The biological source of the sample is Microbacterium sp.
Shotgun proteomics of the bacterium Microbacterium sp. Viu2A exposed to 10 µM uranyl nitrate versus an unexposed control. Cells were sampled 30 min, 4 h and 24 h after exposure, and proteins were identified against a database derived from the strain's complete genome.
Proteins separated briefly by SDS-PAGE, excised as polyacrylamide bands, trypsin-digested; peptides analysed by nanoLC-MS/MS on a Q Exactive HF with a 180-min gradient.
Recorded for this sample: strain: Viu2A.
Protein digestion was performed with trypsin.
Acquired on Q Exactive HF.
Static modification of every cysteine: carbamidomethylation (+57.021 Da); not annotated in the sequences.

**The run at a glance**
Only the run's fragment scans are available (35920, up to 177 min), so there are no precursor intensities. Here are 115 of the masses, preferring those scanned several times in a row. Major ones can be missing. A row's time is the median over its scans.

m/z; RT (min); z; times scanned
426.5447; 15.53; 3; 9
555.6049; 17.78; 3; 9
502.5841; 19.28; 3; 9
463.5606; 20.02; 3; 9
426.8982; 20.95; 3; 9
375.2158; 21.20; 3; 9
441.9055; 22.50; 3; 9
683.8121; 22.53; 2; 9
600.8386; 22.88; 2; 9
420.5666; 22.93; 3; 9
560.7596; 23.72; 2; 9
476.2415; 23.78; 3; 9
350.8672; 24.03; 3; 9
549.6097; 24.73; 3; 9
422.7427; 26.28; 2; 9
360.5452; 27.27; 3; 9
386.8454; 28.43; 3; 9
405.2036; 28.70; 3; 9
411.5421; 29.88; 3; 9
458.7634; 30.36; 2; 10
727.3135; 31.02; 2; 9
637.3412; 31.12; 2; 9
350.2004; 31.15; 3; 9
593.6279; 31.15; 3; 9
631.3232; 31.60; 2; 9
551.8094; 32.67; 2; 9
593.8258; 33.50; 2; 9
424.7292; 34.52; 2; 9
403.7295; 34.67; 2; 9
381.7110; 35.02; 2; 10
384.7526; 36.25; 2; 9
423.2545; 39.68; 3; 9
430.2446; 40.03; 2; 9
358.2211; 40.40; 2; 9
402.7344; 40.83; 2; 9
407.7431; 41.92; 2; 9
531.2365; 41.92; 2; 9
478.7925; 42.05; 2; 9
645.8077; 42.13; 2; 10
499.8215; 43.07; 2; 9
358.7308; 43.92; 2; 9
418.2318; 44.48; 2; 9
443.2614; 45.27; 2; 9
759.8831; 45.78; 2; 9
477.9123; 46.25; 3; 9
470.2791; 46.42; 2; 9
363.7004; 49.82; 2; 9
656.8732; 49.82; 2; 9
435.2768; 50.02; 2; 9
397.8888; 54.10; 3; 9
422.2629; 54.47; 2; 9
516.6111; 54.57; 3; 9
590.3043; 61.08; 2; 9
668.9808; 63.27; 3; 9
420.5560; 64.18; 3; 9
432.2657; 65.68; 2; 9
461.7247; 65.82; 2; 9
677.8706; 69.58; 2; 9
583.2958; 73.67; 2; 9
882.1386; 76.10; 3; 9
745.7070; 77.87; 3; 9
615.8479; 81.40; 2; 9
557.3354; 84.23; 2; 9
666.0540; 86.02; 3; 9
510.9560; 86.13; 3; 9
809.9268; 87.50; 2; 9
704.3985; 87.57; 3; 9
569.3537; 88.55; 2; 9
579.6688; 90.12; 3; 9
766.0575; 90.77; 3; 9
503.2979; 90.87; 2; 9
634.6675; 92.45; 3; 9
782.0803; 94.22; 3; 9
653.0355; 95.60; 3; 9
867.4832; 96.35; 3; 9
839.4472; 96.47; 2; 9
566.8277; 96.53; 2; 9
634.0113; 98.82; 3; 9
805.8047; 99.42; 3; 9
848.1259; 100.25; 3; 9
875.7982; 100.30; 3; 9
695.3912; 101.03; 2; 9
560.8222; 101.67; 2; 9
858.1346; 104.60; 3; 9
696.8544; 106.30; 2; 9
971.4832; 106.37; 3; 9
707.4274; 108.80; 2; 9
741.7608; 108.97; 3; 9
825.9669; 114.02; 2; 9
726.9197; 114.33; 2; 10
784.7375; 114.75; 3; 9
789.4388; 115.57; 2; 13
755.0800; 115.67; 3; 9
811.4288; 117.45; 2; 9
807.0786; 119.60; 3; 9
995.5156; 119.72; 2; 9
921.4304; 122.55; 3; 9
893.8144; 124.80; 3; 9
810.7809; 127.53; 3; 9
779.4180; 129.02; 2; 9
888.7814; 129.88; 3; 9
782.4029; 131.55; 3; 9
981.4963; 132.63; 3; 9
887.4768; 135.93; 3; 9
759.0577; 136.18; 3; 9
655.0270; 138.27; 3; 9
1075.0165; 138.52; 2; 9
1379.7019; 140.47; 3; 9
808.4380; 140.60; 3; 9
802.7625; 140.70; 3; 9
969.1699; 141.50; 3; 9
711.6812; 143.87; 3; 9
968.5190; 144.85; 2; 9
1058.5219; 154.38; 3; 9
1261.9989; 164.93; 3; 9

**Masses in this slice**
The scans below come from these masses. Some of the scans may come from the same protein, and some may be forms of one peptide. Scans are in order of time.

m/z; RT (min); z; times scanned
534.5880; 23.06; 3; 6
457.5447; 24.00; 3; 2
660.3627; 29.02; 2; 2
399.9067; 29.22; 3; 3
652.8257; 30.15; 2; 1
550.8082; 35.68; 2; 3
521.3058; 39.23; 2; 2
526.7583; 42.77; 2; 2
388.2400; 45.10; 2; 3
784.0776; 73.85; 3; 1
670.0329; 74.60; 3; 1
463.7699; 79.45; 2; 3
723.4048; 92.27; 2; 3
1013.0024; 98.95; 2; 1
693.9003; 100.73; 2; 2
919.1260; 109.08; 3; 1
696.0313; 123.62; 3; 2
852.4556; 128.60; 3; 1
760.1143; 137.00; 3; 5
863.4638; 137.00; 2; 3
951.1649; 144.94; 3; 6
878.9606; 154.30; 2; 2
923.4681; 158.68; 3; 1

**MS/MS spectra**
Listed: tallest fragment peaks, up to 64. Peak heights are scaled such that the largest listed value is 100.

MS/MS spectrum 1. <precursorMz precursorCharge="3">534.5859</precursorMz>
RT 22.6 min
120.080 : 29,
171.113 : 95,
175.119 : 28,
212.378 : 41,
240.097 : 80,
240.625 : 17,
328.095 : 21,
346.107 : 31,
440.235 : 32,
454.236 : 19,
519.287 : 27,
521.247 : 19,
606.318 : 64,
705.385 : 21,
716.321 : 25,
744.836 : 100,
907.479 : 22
Match: IGAGFDGRDGTDGHAR
How sure: probable, 90%
Labelled peaks: 744.836: y15^2 | 171.113: b2 | 440.235: y4 | 120.080: F immonium | 175.119: y1 | 716.321: y14^2 | 521.247: y10^2

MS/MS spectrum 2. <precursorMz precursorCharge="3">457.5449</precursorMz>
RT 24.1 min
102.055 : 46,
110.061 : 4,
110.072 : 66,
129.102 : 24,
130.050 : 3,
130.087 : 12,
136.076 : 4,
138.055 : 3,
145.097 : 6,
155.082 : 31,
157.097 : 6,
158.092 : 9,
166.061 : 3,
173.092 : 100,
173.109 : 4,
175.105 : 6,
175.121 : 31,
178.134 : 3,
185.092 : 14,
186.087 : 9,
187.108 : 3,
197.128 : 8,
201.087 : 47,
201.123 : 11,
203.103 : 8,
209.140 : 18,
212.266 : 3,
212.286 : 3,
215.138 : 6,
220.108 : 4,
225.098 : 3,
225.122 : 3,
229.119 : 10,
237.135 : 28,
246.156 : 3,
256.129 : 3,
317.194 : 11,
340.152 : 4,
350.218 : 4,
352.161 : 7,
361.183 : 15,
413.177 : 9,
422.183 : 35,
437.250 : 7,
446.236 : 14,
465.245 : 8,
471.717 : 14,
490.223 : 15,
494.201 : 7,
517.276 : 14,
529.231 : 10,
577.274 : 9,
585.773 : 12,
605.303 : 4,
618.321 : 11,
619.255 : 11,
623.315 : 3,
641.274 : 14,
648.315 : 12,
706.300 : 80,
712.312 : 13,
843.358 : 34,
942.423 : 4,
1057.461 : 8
Match: AELDVHSEEGER
How sure: confident, 99%
Labelled peaks: 173.092: a2 | 706.300: y6 | 110.072: H immonium | 201.087: b2 | 102.055: E immonium | 422.183: y7^2 | 843.358: y7 | 175.121: y1 | 237.135: int VH | 209.140: int VH-CO | 490.223: y4 | 361.183: y3 | 471.717: y8^2 | 585.773: y10^2 | 201.123: int LD-CO | 229.119: int LD | 529.231: y9^2 | 413.177: y7-H2O^2 | 158.092: y1-NH3 | 1057.461: y9 | 465.245: int LDVH | 352.161: int DVH | 942.423: y8 | 225.098: int HS

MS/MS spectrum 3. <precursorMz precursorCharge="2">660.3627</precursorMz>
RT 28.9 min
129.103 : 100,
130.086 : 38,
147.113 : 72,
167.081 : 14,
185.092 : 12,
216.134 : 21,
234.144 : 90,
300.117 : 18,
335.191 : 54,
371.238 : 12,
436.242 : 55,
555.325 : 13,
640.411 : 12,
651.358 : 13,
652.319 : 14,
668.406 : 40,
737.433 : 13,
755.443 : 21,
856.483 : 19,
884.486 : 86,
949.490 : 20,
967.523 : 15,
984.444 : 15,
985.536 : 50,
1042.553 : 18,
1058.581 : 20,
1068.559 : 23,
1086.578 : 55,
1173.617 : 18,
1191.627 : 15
Match: no peptide assigned

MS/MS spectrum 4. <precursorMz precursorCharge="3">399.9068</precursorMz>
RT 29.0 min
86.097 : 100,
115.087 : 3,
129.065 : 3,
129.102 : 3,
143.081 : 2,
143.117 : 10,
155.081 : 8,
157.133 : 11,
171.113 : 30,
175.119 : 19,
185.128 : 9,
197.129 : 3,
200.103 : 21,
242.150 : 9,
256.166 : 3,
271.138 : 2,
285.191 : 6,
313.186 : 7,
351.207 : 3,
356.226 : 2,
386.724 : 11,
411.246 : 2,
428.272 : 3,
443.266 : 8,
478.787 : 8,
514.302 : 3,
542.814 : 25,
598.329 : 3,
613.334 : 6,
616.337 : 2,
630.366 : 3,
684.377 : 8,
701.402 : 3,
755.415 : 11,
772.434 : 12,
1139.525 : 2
Match: LGAAIAATTPRR
How sure: confident, 99%
Labelled peaks: 86.097: L/I immonium | 171.113: b2 | 542.814: y11^2 | 200.103: int GAA | 175.119: y1 | 772.434: y7 | 386.724: y7^2 | 755.415: y7-NH3 | 157.133: int AI-CO | 143.117: a2 | 242.150: b3 | 185.128: int AI | 443.266: y8^2 | 684.377: y6-NH3 | 478.787: y9^2 | 313.186: b4 | 285.191: a4 | 613.334: y5-NH3 | 428.272: y3 | 701.402: y6 | 256.166: int AAI | 115.087: int AA-CO | 630.366: y5 | 129.065: int GA | 351.207: y6^2 | 514.302: y10^2 | 411.246: y3-NH3 | 143.081: int AA

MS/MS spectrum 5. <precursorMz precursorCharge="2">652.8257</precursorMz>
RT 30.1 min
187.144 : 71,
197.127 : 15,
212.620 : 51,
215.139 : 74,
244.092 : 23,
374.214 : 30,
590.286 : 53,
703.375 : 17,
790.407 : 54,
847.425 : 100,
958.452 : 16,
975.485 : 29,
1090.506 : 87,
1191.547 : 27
Match: ITDQGSLTDQAR
How sure: confident, 99%
Labelled peaks: 847.425: y8 | 1090.506: y10 | 215.139: b2 | 187.144: a2 | 790.407: y7 | 590.286: y5 | 374.214: y3 | 975.485: y9 | 1191.547: y11 | 244.092: int DQ | 703.375: y6 | 958.452: y9-NH3 | 197.127: b2-H2O

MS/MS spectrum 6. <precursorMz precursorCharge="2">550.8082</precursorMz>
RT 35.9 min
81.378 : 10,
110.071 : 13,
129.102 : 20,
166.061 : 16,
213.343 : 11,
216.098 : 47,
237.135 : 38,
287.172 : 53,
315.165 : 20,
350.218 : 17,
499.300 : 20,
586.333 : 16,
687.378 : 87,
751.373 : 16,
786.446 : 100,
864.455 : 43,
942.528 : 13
Match: SAGVVTSPGGIR
How sure: confident, 99%
Labelled peaks: 786.446: y8 | 687.378: y7 | 287.172: a4 | 216.098: b3 | 315.165: b4 | 499.300: y5 | 586.333: y6 | 942.528: y10

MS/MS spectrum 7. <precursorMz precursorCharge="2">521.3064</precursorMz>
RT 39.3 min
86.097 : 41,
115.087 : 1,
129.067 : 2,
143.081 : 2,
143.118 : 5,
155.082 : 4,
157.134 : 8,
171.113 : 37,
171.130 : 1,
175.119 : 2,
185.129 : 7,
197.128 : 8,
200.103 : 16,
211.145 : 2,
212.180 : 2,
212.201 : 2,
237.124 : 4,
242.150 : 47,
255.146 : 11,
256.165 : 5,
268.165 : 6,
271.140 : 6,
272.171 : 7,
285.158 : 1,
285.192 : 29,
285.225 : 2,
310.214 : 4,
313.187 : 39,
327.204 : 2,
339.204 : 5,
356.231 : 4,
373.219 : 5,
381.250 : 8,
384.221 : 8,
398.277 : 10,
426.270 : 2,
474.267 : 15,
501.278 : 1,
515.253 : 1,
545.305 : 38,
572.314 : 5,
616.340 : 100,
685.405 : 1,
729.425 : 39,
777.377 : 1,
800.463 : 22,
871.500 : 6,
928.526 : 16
Relative to scan 4, the neutral mass is about 156.10 Da lighter. Recurring here: scan 4's b2, b3, b4 and y1. Shifted by that mass: that scan's y3 to 272.171 (y2 here), y5 to 474.267 (y4 here), y6 to 545.305 (y5 here), y7 to 616.340 (y6 here).
Match: LGAAIAATTPR
How sure: confident, 99%
Labelled peaks: 616.340: y6 | 242.150: b3 | 86.097: L/I immonium | 729.425: y7 | 313.187: b4 | 545.305: y5 | 171.113: b2 | 285.192: a4 | 800.463: y8 | 200.103: int GAA | 928.526: y10 | 474.267: y4 | 255.146: y2-NH3 | 398.277: a5 | 157.134: int AI-CO | 185.129: int AI | 272.171: y2 | 871.500: y9 | 373.219: y3 | 143.118: a2 | 256.165: int AAI | 175.119: y1 | 129.067: int GA | 143.081: int AA | 426.270: b5 | 327.204: int AAIA | 115.087: int AA-CO

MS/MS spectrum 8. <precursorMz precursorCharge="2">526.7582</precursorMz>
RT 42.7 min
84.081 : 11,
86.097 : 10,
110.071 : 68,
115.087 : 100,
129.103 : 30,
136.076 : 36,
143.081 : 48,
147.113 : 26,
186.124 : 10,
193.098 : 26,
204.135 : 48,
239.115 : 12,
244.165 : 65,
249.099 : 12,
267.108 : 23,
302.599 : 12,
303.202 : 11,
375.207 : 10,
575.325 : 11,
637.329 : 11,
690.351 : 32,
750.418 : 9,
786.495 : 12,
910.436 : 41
Match: AAGYDTVMPK
How sure: confident, 99%
Labelled peaks: 115.087: a2 | 244.165: y2 | 143.081: b2 | 910.436: y8 | 136.076: Y immonium | 690.351: y6 | 129.103: y1-H2O | 147.113: y1 | 575.325: y5 | 84.081: K-NH3 immonium | 375.207: y3

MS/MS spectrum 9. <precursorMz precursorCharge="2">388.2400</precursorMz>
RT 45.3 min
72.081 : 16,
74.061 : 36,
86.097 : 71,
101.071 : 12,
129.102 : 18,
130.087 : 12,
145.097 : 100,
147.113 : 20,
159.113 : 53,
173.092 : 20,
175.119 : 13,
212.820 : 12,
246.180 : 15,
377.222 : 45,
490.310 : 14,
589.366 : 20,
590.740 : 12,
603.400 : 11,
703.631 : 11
Match: TAIIMVK
How sure: confident, 99%
Labelled peaks: 145.097: a2 | 86.097: L/I immonium | 377.222: y3 | 74.061: a1 | 173.092: b2 | 147.113: y1 | 129.102: y1-H2O | 72.081: V immonium | 246.180: y2 | 490.310: y4 | 130.087: y1-NH3 | 603.400: y5

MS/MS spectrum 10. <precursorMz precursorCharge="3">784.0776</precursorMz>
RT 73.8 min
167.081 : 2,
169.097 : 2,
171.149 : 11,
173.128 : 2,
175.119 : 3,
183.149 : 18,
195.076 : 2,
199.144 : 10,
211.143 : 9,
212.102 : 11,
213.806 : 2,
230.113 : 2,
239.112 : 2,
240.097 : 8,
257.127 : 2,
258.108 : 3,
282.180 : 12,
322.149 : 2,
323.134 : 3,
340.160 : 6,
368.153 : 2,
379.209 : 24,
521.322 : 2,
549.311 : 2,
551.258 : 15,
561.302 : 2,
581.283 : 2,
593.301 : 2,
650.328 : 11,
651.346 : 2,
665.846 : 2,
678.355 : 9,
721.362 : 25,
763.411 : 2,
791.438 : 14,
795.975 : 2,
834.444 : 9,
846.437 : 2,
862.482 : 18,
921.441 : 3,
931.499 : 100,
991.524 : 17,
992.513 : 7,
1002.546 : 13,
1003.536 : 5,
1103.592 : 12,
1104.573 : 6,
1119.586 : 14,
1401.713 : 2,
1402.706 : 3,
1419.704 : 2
Match: VVVNHELAEQQTAPIAVGDFGR
How sure: confident, 99%
Labelled peaks: 931.499: y9 | 721.362: y7 | 379.209: y3 | 183.149: int PI-CO | 862.482: b8 | 991.524: b9 | 551.258: y5 | 791.438: b7 | 1119.586: b10 | 1002.546: y10 | 1103.592: y11 | 282.180: int API | 171.149: a2 | 650.328: y6 | 212.102: int QT-H2O | 199.144: b2 | 211.143: int PI | 678.355: b6 | 834.444: y8 | 240.097: int EQ-H2O | 1402.706: b13-NH3 | 258.108: int EQ | 175.119: y1 | 1419.704: b13 | 521.322: a5 | 549.311: b5 | 1401.713: b13-H2O | 665.846: b12-H2O^2 | 257.127: int QQ | 239.112: y4-NH3^2 | 169.097: int AP | 230.113: int QT

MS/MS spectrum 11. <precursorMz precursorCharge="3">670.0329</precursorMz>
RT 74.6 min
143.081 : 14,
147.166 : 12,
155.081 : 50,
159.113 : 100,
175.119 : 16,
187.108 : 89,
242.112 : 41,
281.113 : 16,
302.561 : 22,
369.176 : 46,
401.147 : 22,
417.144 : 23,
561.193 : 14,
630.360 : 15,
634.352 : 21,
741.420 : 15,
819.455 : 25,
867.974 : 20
Match: SVSPGVDVIAPLNEAEVRR
How sure: probable, 90%
Labelled peaks: 159.113: a2 | 187.108: b2 | 155.081: int PG | 369.176: int PGVD | 242.112: int SPG | 819.455: y15^2 | 634.352: y11^2 | 867.974: y16^2 | 175.119: y1 | 741.420: y13^2 | 630.360: y5

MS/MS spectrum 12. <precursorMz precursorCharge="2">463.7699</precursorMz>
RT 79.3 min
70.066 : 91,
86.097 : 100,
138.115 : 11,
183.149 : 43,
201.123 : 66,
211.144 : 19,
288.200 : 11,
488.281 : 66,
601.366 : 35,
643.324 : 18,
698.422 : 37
Match: DLPLAELR
How sure: confident, 99%
Labelled peaks: 86.097: L/I immonium | 70.066: P immonium | 201.123: a2 | 488.281: y4 | 183.149: int LP-CO | 698.422: y6 | 601.366: y5 | 211.144: int LP | 288.200: y2

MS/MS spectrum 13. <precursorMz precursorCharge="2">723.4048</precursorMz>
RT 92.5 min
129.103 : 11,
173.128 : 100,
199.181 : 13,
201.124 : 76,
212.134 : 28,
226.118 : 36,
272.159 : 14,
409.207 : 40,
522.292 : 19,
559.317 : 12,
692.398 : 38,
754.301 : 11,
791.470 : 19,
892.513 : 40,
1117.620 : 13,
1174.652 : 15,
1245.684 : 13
Match: SLAGPQTVAVIFDK
How sure: confident, 99%
Labelled peaks: 173.128: a2 | 201.124: b2 | 409.207: y3 | 892.513: y8 | 692.398: y6 | 226.118: int PQ | 522.292: y4 | 791.470: y7 | 1174.652: y11 | 272.159: b3 | 1117.620: y10 | 1245.684: y12 | 559.317: y10^2 | 129.103: y1-H2O

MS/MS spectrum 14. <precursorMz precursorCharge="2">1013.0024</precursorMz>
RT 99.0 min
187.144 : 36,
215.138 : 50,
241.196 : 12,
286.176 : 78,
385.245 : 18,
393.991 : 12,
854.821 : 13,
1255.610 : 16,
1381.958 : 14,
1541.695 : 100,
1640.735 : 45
Match: TIAVVGGGDSAMEEATFLTR
How sure: probable, 90%
Labelled peaks: 1541.695: y15 | 286.176: b3 | 215.138: b2 | 1640.735: y16 | 187.144: a2 | 385.245: b4 | 1255.610: y11

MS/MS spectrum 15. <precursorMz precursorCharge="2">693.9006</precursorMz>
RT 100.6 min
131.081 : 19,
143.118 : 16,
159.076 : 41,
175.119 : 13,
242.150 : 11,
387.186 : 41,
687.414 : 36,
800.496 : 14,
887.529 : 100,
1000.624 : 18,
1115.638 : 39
Match: SALDISLAQTVLR
How sure: confident, 99%
Labelled peaks: 887.529: y8 | 159.076: b2 | 387.186: b4 | 1115.638: y10 | 687.414: y6 | 131.081: a2 | 800.496: y7 | 175.119: y1

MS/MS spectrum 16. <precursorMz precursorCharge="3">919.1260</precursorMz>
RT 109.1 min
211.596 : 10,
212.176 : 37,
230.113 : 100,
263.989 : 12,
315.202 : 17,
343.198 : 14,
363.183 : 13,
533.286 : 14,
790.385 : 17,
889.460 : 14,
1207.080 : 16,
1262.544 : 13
Match: TGAIPVIRDEQAEIDEEVQEGLGMR
How sure: probable, 90%
Labelled peaks: 230.113: b3 | 315.202: a4 | 790.385: y7 | 1207.080: y21^2 | 533.286: y5 | 889.460: y8 | 343.198: b4 | 1262.544: y11 | 363.183: y3

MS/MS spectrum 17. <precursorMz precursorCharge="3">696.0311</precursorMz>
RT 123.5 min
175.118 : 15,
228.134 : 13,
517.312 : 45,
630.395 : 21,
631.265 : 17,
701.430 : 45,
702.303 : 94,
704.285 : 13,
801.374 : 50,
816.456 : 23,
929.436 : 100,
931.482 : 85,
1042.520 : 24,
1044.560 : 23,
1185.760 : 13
Match: RTDEEAVQLLDDALTQLR
How sure: confident, 99%
Labelled peaks: 929.436: b8 | 702.303: b6 | 931.482: y8 | 801.374: b7 | 701.430: y6 | 517.312: y4 | 1042.520: b9 | 816.456: y7 | 1044.560: y9 | 630.395: y5 | 631.265: b5 | 175.118: y1 | 228.134: int VQ

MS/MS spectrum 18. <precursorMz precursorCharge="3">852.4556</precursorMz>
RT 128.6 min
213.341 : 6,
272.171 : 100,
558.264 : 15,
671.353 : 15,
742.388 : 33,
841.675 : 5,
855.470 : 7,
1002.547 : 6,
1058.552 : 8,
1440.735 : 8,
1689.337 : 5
Match: STVDGTLRDLPLDGLFIAIGNDPR
How sure: probable, 90%
Labelled peaks: 272.171: y2 | 742.388: y7 | 558.264: y5 | 671.353: y6 | 1440.735: b14 | 1058.552: b10 | 855.470: y8 | 1002.547: y9

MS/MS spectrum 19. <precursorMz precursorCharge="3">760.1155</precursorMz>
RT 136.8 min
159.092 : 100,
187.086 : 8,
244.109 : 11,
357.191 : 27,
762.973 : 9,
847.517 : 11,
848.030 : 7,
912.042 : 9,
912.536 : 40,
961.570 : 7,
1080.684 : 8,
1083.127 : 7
Match: LGWVEAVSISRPLVAEIVALR
How sure: probable, 90%
Labelled peaks: 159.092: W immonium | 357.191: b3 | 244.109: int GW | 847.517: y16^2 | 912.042: y17^2 | 1080.684: y10 | 1083.127: y20^2 | 961.570: y18^2

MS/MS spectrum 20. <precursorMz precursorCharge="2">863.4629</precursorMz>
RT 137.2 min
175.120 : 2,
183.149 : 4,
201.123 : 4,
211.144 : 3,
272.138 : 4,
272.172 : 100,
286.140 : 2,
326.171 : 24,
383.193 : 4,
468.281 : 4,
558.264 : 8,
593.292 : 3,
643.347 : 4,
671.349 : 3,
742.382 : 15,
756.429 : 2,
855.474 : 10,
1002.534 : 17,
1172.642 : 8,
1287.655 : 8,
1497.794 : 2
Relative to scan 18, the neutral mass is about 829.43 Da lighter. Recurring here: that scan's y2, y5, y6, y7, y8 and y9.
Match: DLPLDGLFIAIGNDPR
How sure: confident, 99%
Labelled peaks: 272.172: y2 | 326.171: b3 | 1002.534: y9 | 742.382: y7 | 855.474: y8 | 558.264: y5 | 1287.655: y12 | 1172.642: y11 | 643.347: int PLDGLF | 183.149: int LP-CO | 383.193: int PLDG | 201.123: a2 | 671.349: y6 | 211.144: int LP | 593.292: b6-H2O | 175.120: y1 | 1497.794: y14 | 286.140: int LDG

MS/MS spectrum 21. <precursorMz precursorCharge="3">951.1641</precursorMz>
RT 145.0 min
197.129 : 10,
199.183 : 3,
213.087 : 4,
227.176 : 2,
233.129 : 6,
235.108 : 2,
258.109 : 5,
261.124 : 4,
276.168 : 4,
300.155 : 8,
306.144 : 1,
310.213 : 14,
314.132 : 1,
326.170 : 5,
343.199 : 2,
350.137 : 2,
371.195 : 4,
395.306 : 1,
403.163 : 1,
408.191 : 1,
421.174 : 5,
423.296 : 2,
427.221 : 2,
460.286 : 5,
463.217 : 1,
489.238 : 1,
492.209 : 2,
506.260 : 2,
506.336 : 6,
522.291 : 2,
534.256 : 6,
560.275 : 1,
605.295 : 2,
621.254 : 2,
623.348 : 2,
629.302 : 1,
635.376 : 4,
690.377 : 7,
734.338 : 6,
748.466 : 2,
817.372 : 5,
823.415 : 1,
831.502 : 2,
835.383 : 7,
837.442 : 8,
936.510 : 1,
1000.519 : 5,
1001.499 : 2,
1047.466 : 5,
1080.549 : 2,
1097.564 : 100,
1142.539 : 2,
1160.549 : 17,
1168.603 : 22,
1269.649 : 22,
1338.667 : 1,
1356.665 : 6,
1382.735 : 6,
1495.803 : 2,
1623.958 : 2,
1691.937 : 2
Match: IADAYAETPDLPVLLTAPYFTEAITR
How sure: confident, 99%
Labelled peaks: 1097.564: y9 | 1269.649: y11 | 1168.603: y10 | 1160.549: b11 | 310.213: int LPV | 197.129: int PV | 300.155: b3 | 837.442: y7 | 835.383: b8 | 690.377: y6 | 1356.665: b13 | 1382.735: y12 | 233.129: int PY-CO | 734.338: b7 | 534.256: b5 | 1047.466: b10 | 421.174: int ADAY | 460.286: y4 | 326.170: int PDL | 1000.519: y8 | 258.109: int ADA | 817.372: b8-H2O | 371.195: b4 | 261.124: int PY | 635.376: int PDLPVL | 213.087: int PD | 276.168: y2 | 199.183: int LL-CO | 1142.539: b11-H2O | 1495.803: y13 | 423.296: int LPVL | 605.295: b6 | 1691.937: y15 | 227.176: int LL | 522.291: int PDLPV | 506.260: a5 | 427.221: int TPDL | 350.137: int DAY | 1080.549: y9-NH3 | 235.108: int AY | 343.199: a4 | 1338.667: b13-H2O | 306.144: int AYA | 408.191: int PYF | 314.132: int TPD

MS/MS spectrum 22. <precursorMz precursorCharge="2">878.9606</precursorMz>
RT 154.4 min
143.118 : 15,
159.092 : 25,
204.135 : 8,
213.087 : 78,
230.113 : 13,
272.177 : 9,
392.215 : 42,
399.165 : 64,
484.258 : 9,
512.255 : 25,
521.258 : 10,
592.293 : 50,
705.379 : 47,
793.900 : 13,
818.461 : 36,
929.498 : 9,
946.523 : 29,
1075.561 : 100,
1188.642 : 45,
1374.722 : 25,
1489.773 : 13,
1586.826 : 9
Match: GLPDWIEQLIAESTGK
How sure: confident, 99%
Labelled peaks: 1075.561: y10 | 213.087: int PD | 399.165: int PDW | 592.293: y6 | 705.379: y7 | 1188.642: y11 | 392.215: y4 | 818.461: y8 | 946.523: y9 | 159.092: W immonium | 1374.722: y12 | 143.118: a2 | 793.900: y14^2 | 1489.773: y13 | 521.258: y5 | 929.498: y9-NH3 | 1586.826: y14 | 204.135: y2

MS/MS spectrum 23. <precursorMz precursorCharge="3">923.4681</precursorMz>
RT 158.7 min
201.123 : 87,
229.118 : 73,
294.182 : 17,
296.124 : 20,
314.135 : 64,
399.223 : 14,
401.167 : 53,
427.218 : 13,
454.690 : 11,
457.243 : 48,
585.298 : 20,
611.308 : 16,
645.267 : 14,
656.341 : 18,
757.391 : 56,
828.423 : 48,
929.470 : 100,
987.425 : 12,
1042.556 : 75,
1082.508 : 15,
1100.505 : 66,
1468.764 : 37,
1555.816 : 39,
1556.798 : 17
Match: DIIDTAEDNIISPTDIITATAQYFK
How sure: confident, 99%
Labelled peaks: 929.470: y8 | 201.123: a2 | 1042.556: y9 | 229.118: b2 | 1100.505: b10 | 314.135: int PTD | 757.391: y6 | 401.167: int SPTD | 457.243: y3 | 828.423: y7 | 1555.816: y14 | 1468.764: y13 | 585.298: y4 | 296.124: int PTD-H2O | 656.341: y5 | 294.182: y2 | 611.308: b6-H2O | 1082.508: b10-H2O | 399.223: int ISPT | 427.218: int PTDI | 987.425: b9

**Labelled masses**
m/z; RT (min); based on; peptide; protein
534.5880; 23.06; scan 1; IGAGFDGRDGTDGHAR; Uncharacterized protein (A0ACD4B3S5)
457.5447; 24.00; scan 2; AELDVHSEEGER; ABC transporter ATP-binding protein/permease (A0ACD4B985)
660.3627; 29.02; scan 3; no label; -
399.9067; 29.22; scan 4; LGAAIAATTPRR; pgi
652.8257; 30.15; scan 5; ITDQGSLTDQAR; Fibronectin type III (A0A4Y4B7G3)
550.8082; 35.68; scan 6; SAGVVTSPGGIR; Fibronectin type III (A0A4Y4B7G3)
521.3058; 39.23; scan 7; LGAAIAATTPR; pgi
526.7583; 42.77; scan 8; AAGYDTVMPK; Amidinotransferase (A0A4Y4BAQ2)
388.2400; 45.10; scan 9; TAIIMVK; gnd
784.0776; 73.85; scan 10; VVVNHELAEQQTAPIAVGDFGR; dnaA
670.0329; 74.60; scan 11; SVSPGVDVIAPLNEAEVRR; sufS
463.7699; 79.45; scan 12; DLPLAELR; ABC transporter ATP-binding protein/permease (A0ACD4B985)
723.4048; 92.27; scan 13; SLAGPQTVAVIFDK; argF
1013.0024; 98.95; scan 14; TIAVVGGGDSAMEEATFLTR; trxB
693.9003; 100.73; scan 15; SALDISLAQTVLR; dnaA
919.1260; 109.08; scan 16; TGAIPVIRDEQAEIDEEVQEGLGMR; ABC transporter ATP-binding protein/permease (A0ACD4B985)
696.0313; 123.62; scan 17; RTDEEAVQLLDDALTQLR; RNA polymerase-binding protein RbpA (A0ACD4BAJ0)
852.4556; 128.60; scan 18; STVDGTLRDLPLDGLFIAIGNDPR; trxB
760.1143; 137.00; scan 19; LGWVEAVSISRPLVAEIVALR; pgi
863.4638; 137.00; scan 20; DLPLDGLFIAIGNDPR; trxB
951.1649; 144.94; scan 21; IADAYAETPDLPVLLTAPYFTEAITR; gnd
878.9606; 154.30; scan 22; GLPDWIEQLIAESTGK; pgi
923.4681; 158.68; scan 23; DIIDTAEDNIISPTDIITATAQYFK; dnaA

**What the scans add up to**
- Scans 2, 12 and 16: 3 peptides of ABC transporter ATP-binding protein/permease (NMQ05_05535, A0ACD4B985, Microbacterium maritypicum). These scans cover residues 423-430, 456-467 and 605-629 of its 643 residues.
- Scans 4, 7, 19 and 22: 4 peptides of Glucose-6-phosphate isomerase (pgi, A0A4Y4BCR0, Microbacterium maritypicum). These scans cover residues 51-71, 239-250 and 264-279 of its 535 residues.
- Scans 5 and 6: 2 peptides of Fibronectin type III (MLI01_16140, A0A4Y4B7G3, Microbacterium maritypicum). These scans cover residues 227-238 and 741-752 of its 2029 residues.
- Scans 9 and 21: 2 peptides of 6-phosphogluconate dehydrogenase, decarboxylating (gnd, A0A4Y4B400, Microbacterium maritypicum). These scans cover residues 72-78 and 377-402 of its 482 residues.
- Scans 10, 15 and 23: 3 peptides of Chromosomal replication initiator protein DnaA (dnaA, A0ACD4B6B5, Microbacterium maritypicum). These scans cover residues 83-104 and 346-383 of its 463 residues.
- Scans 14, 18 and 20: 3 peptides of Thioredoxin reductase (trxB, A0AAD3X076, Microbacterium maritypicum). These scans cover residues 145-164 and 218-241 of its 326 residues.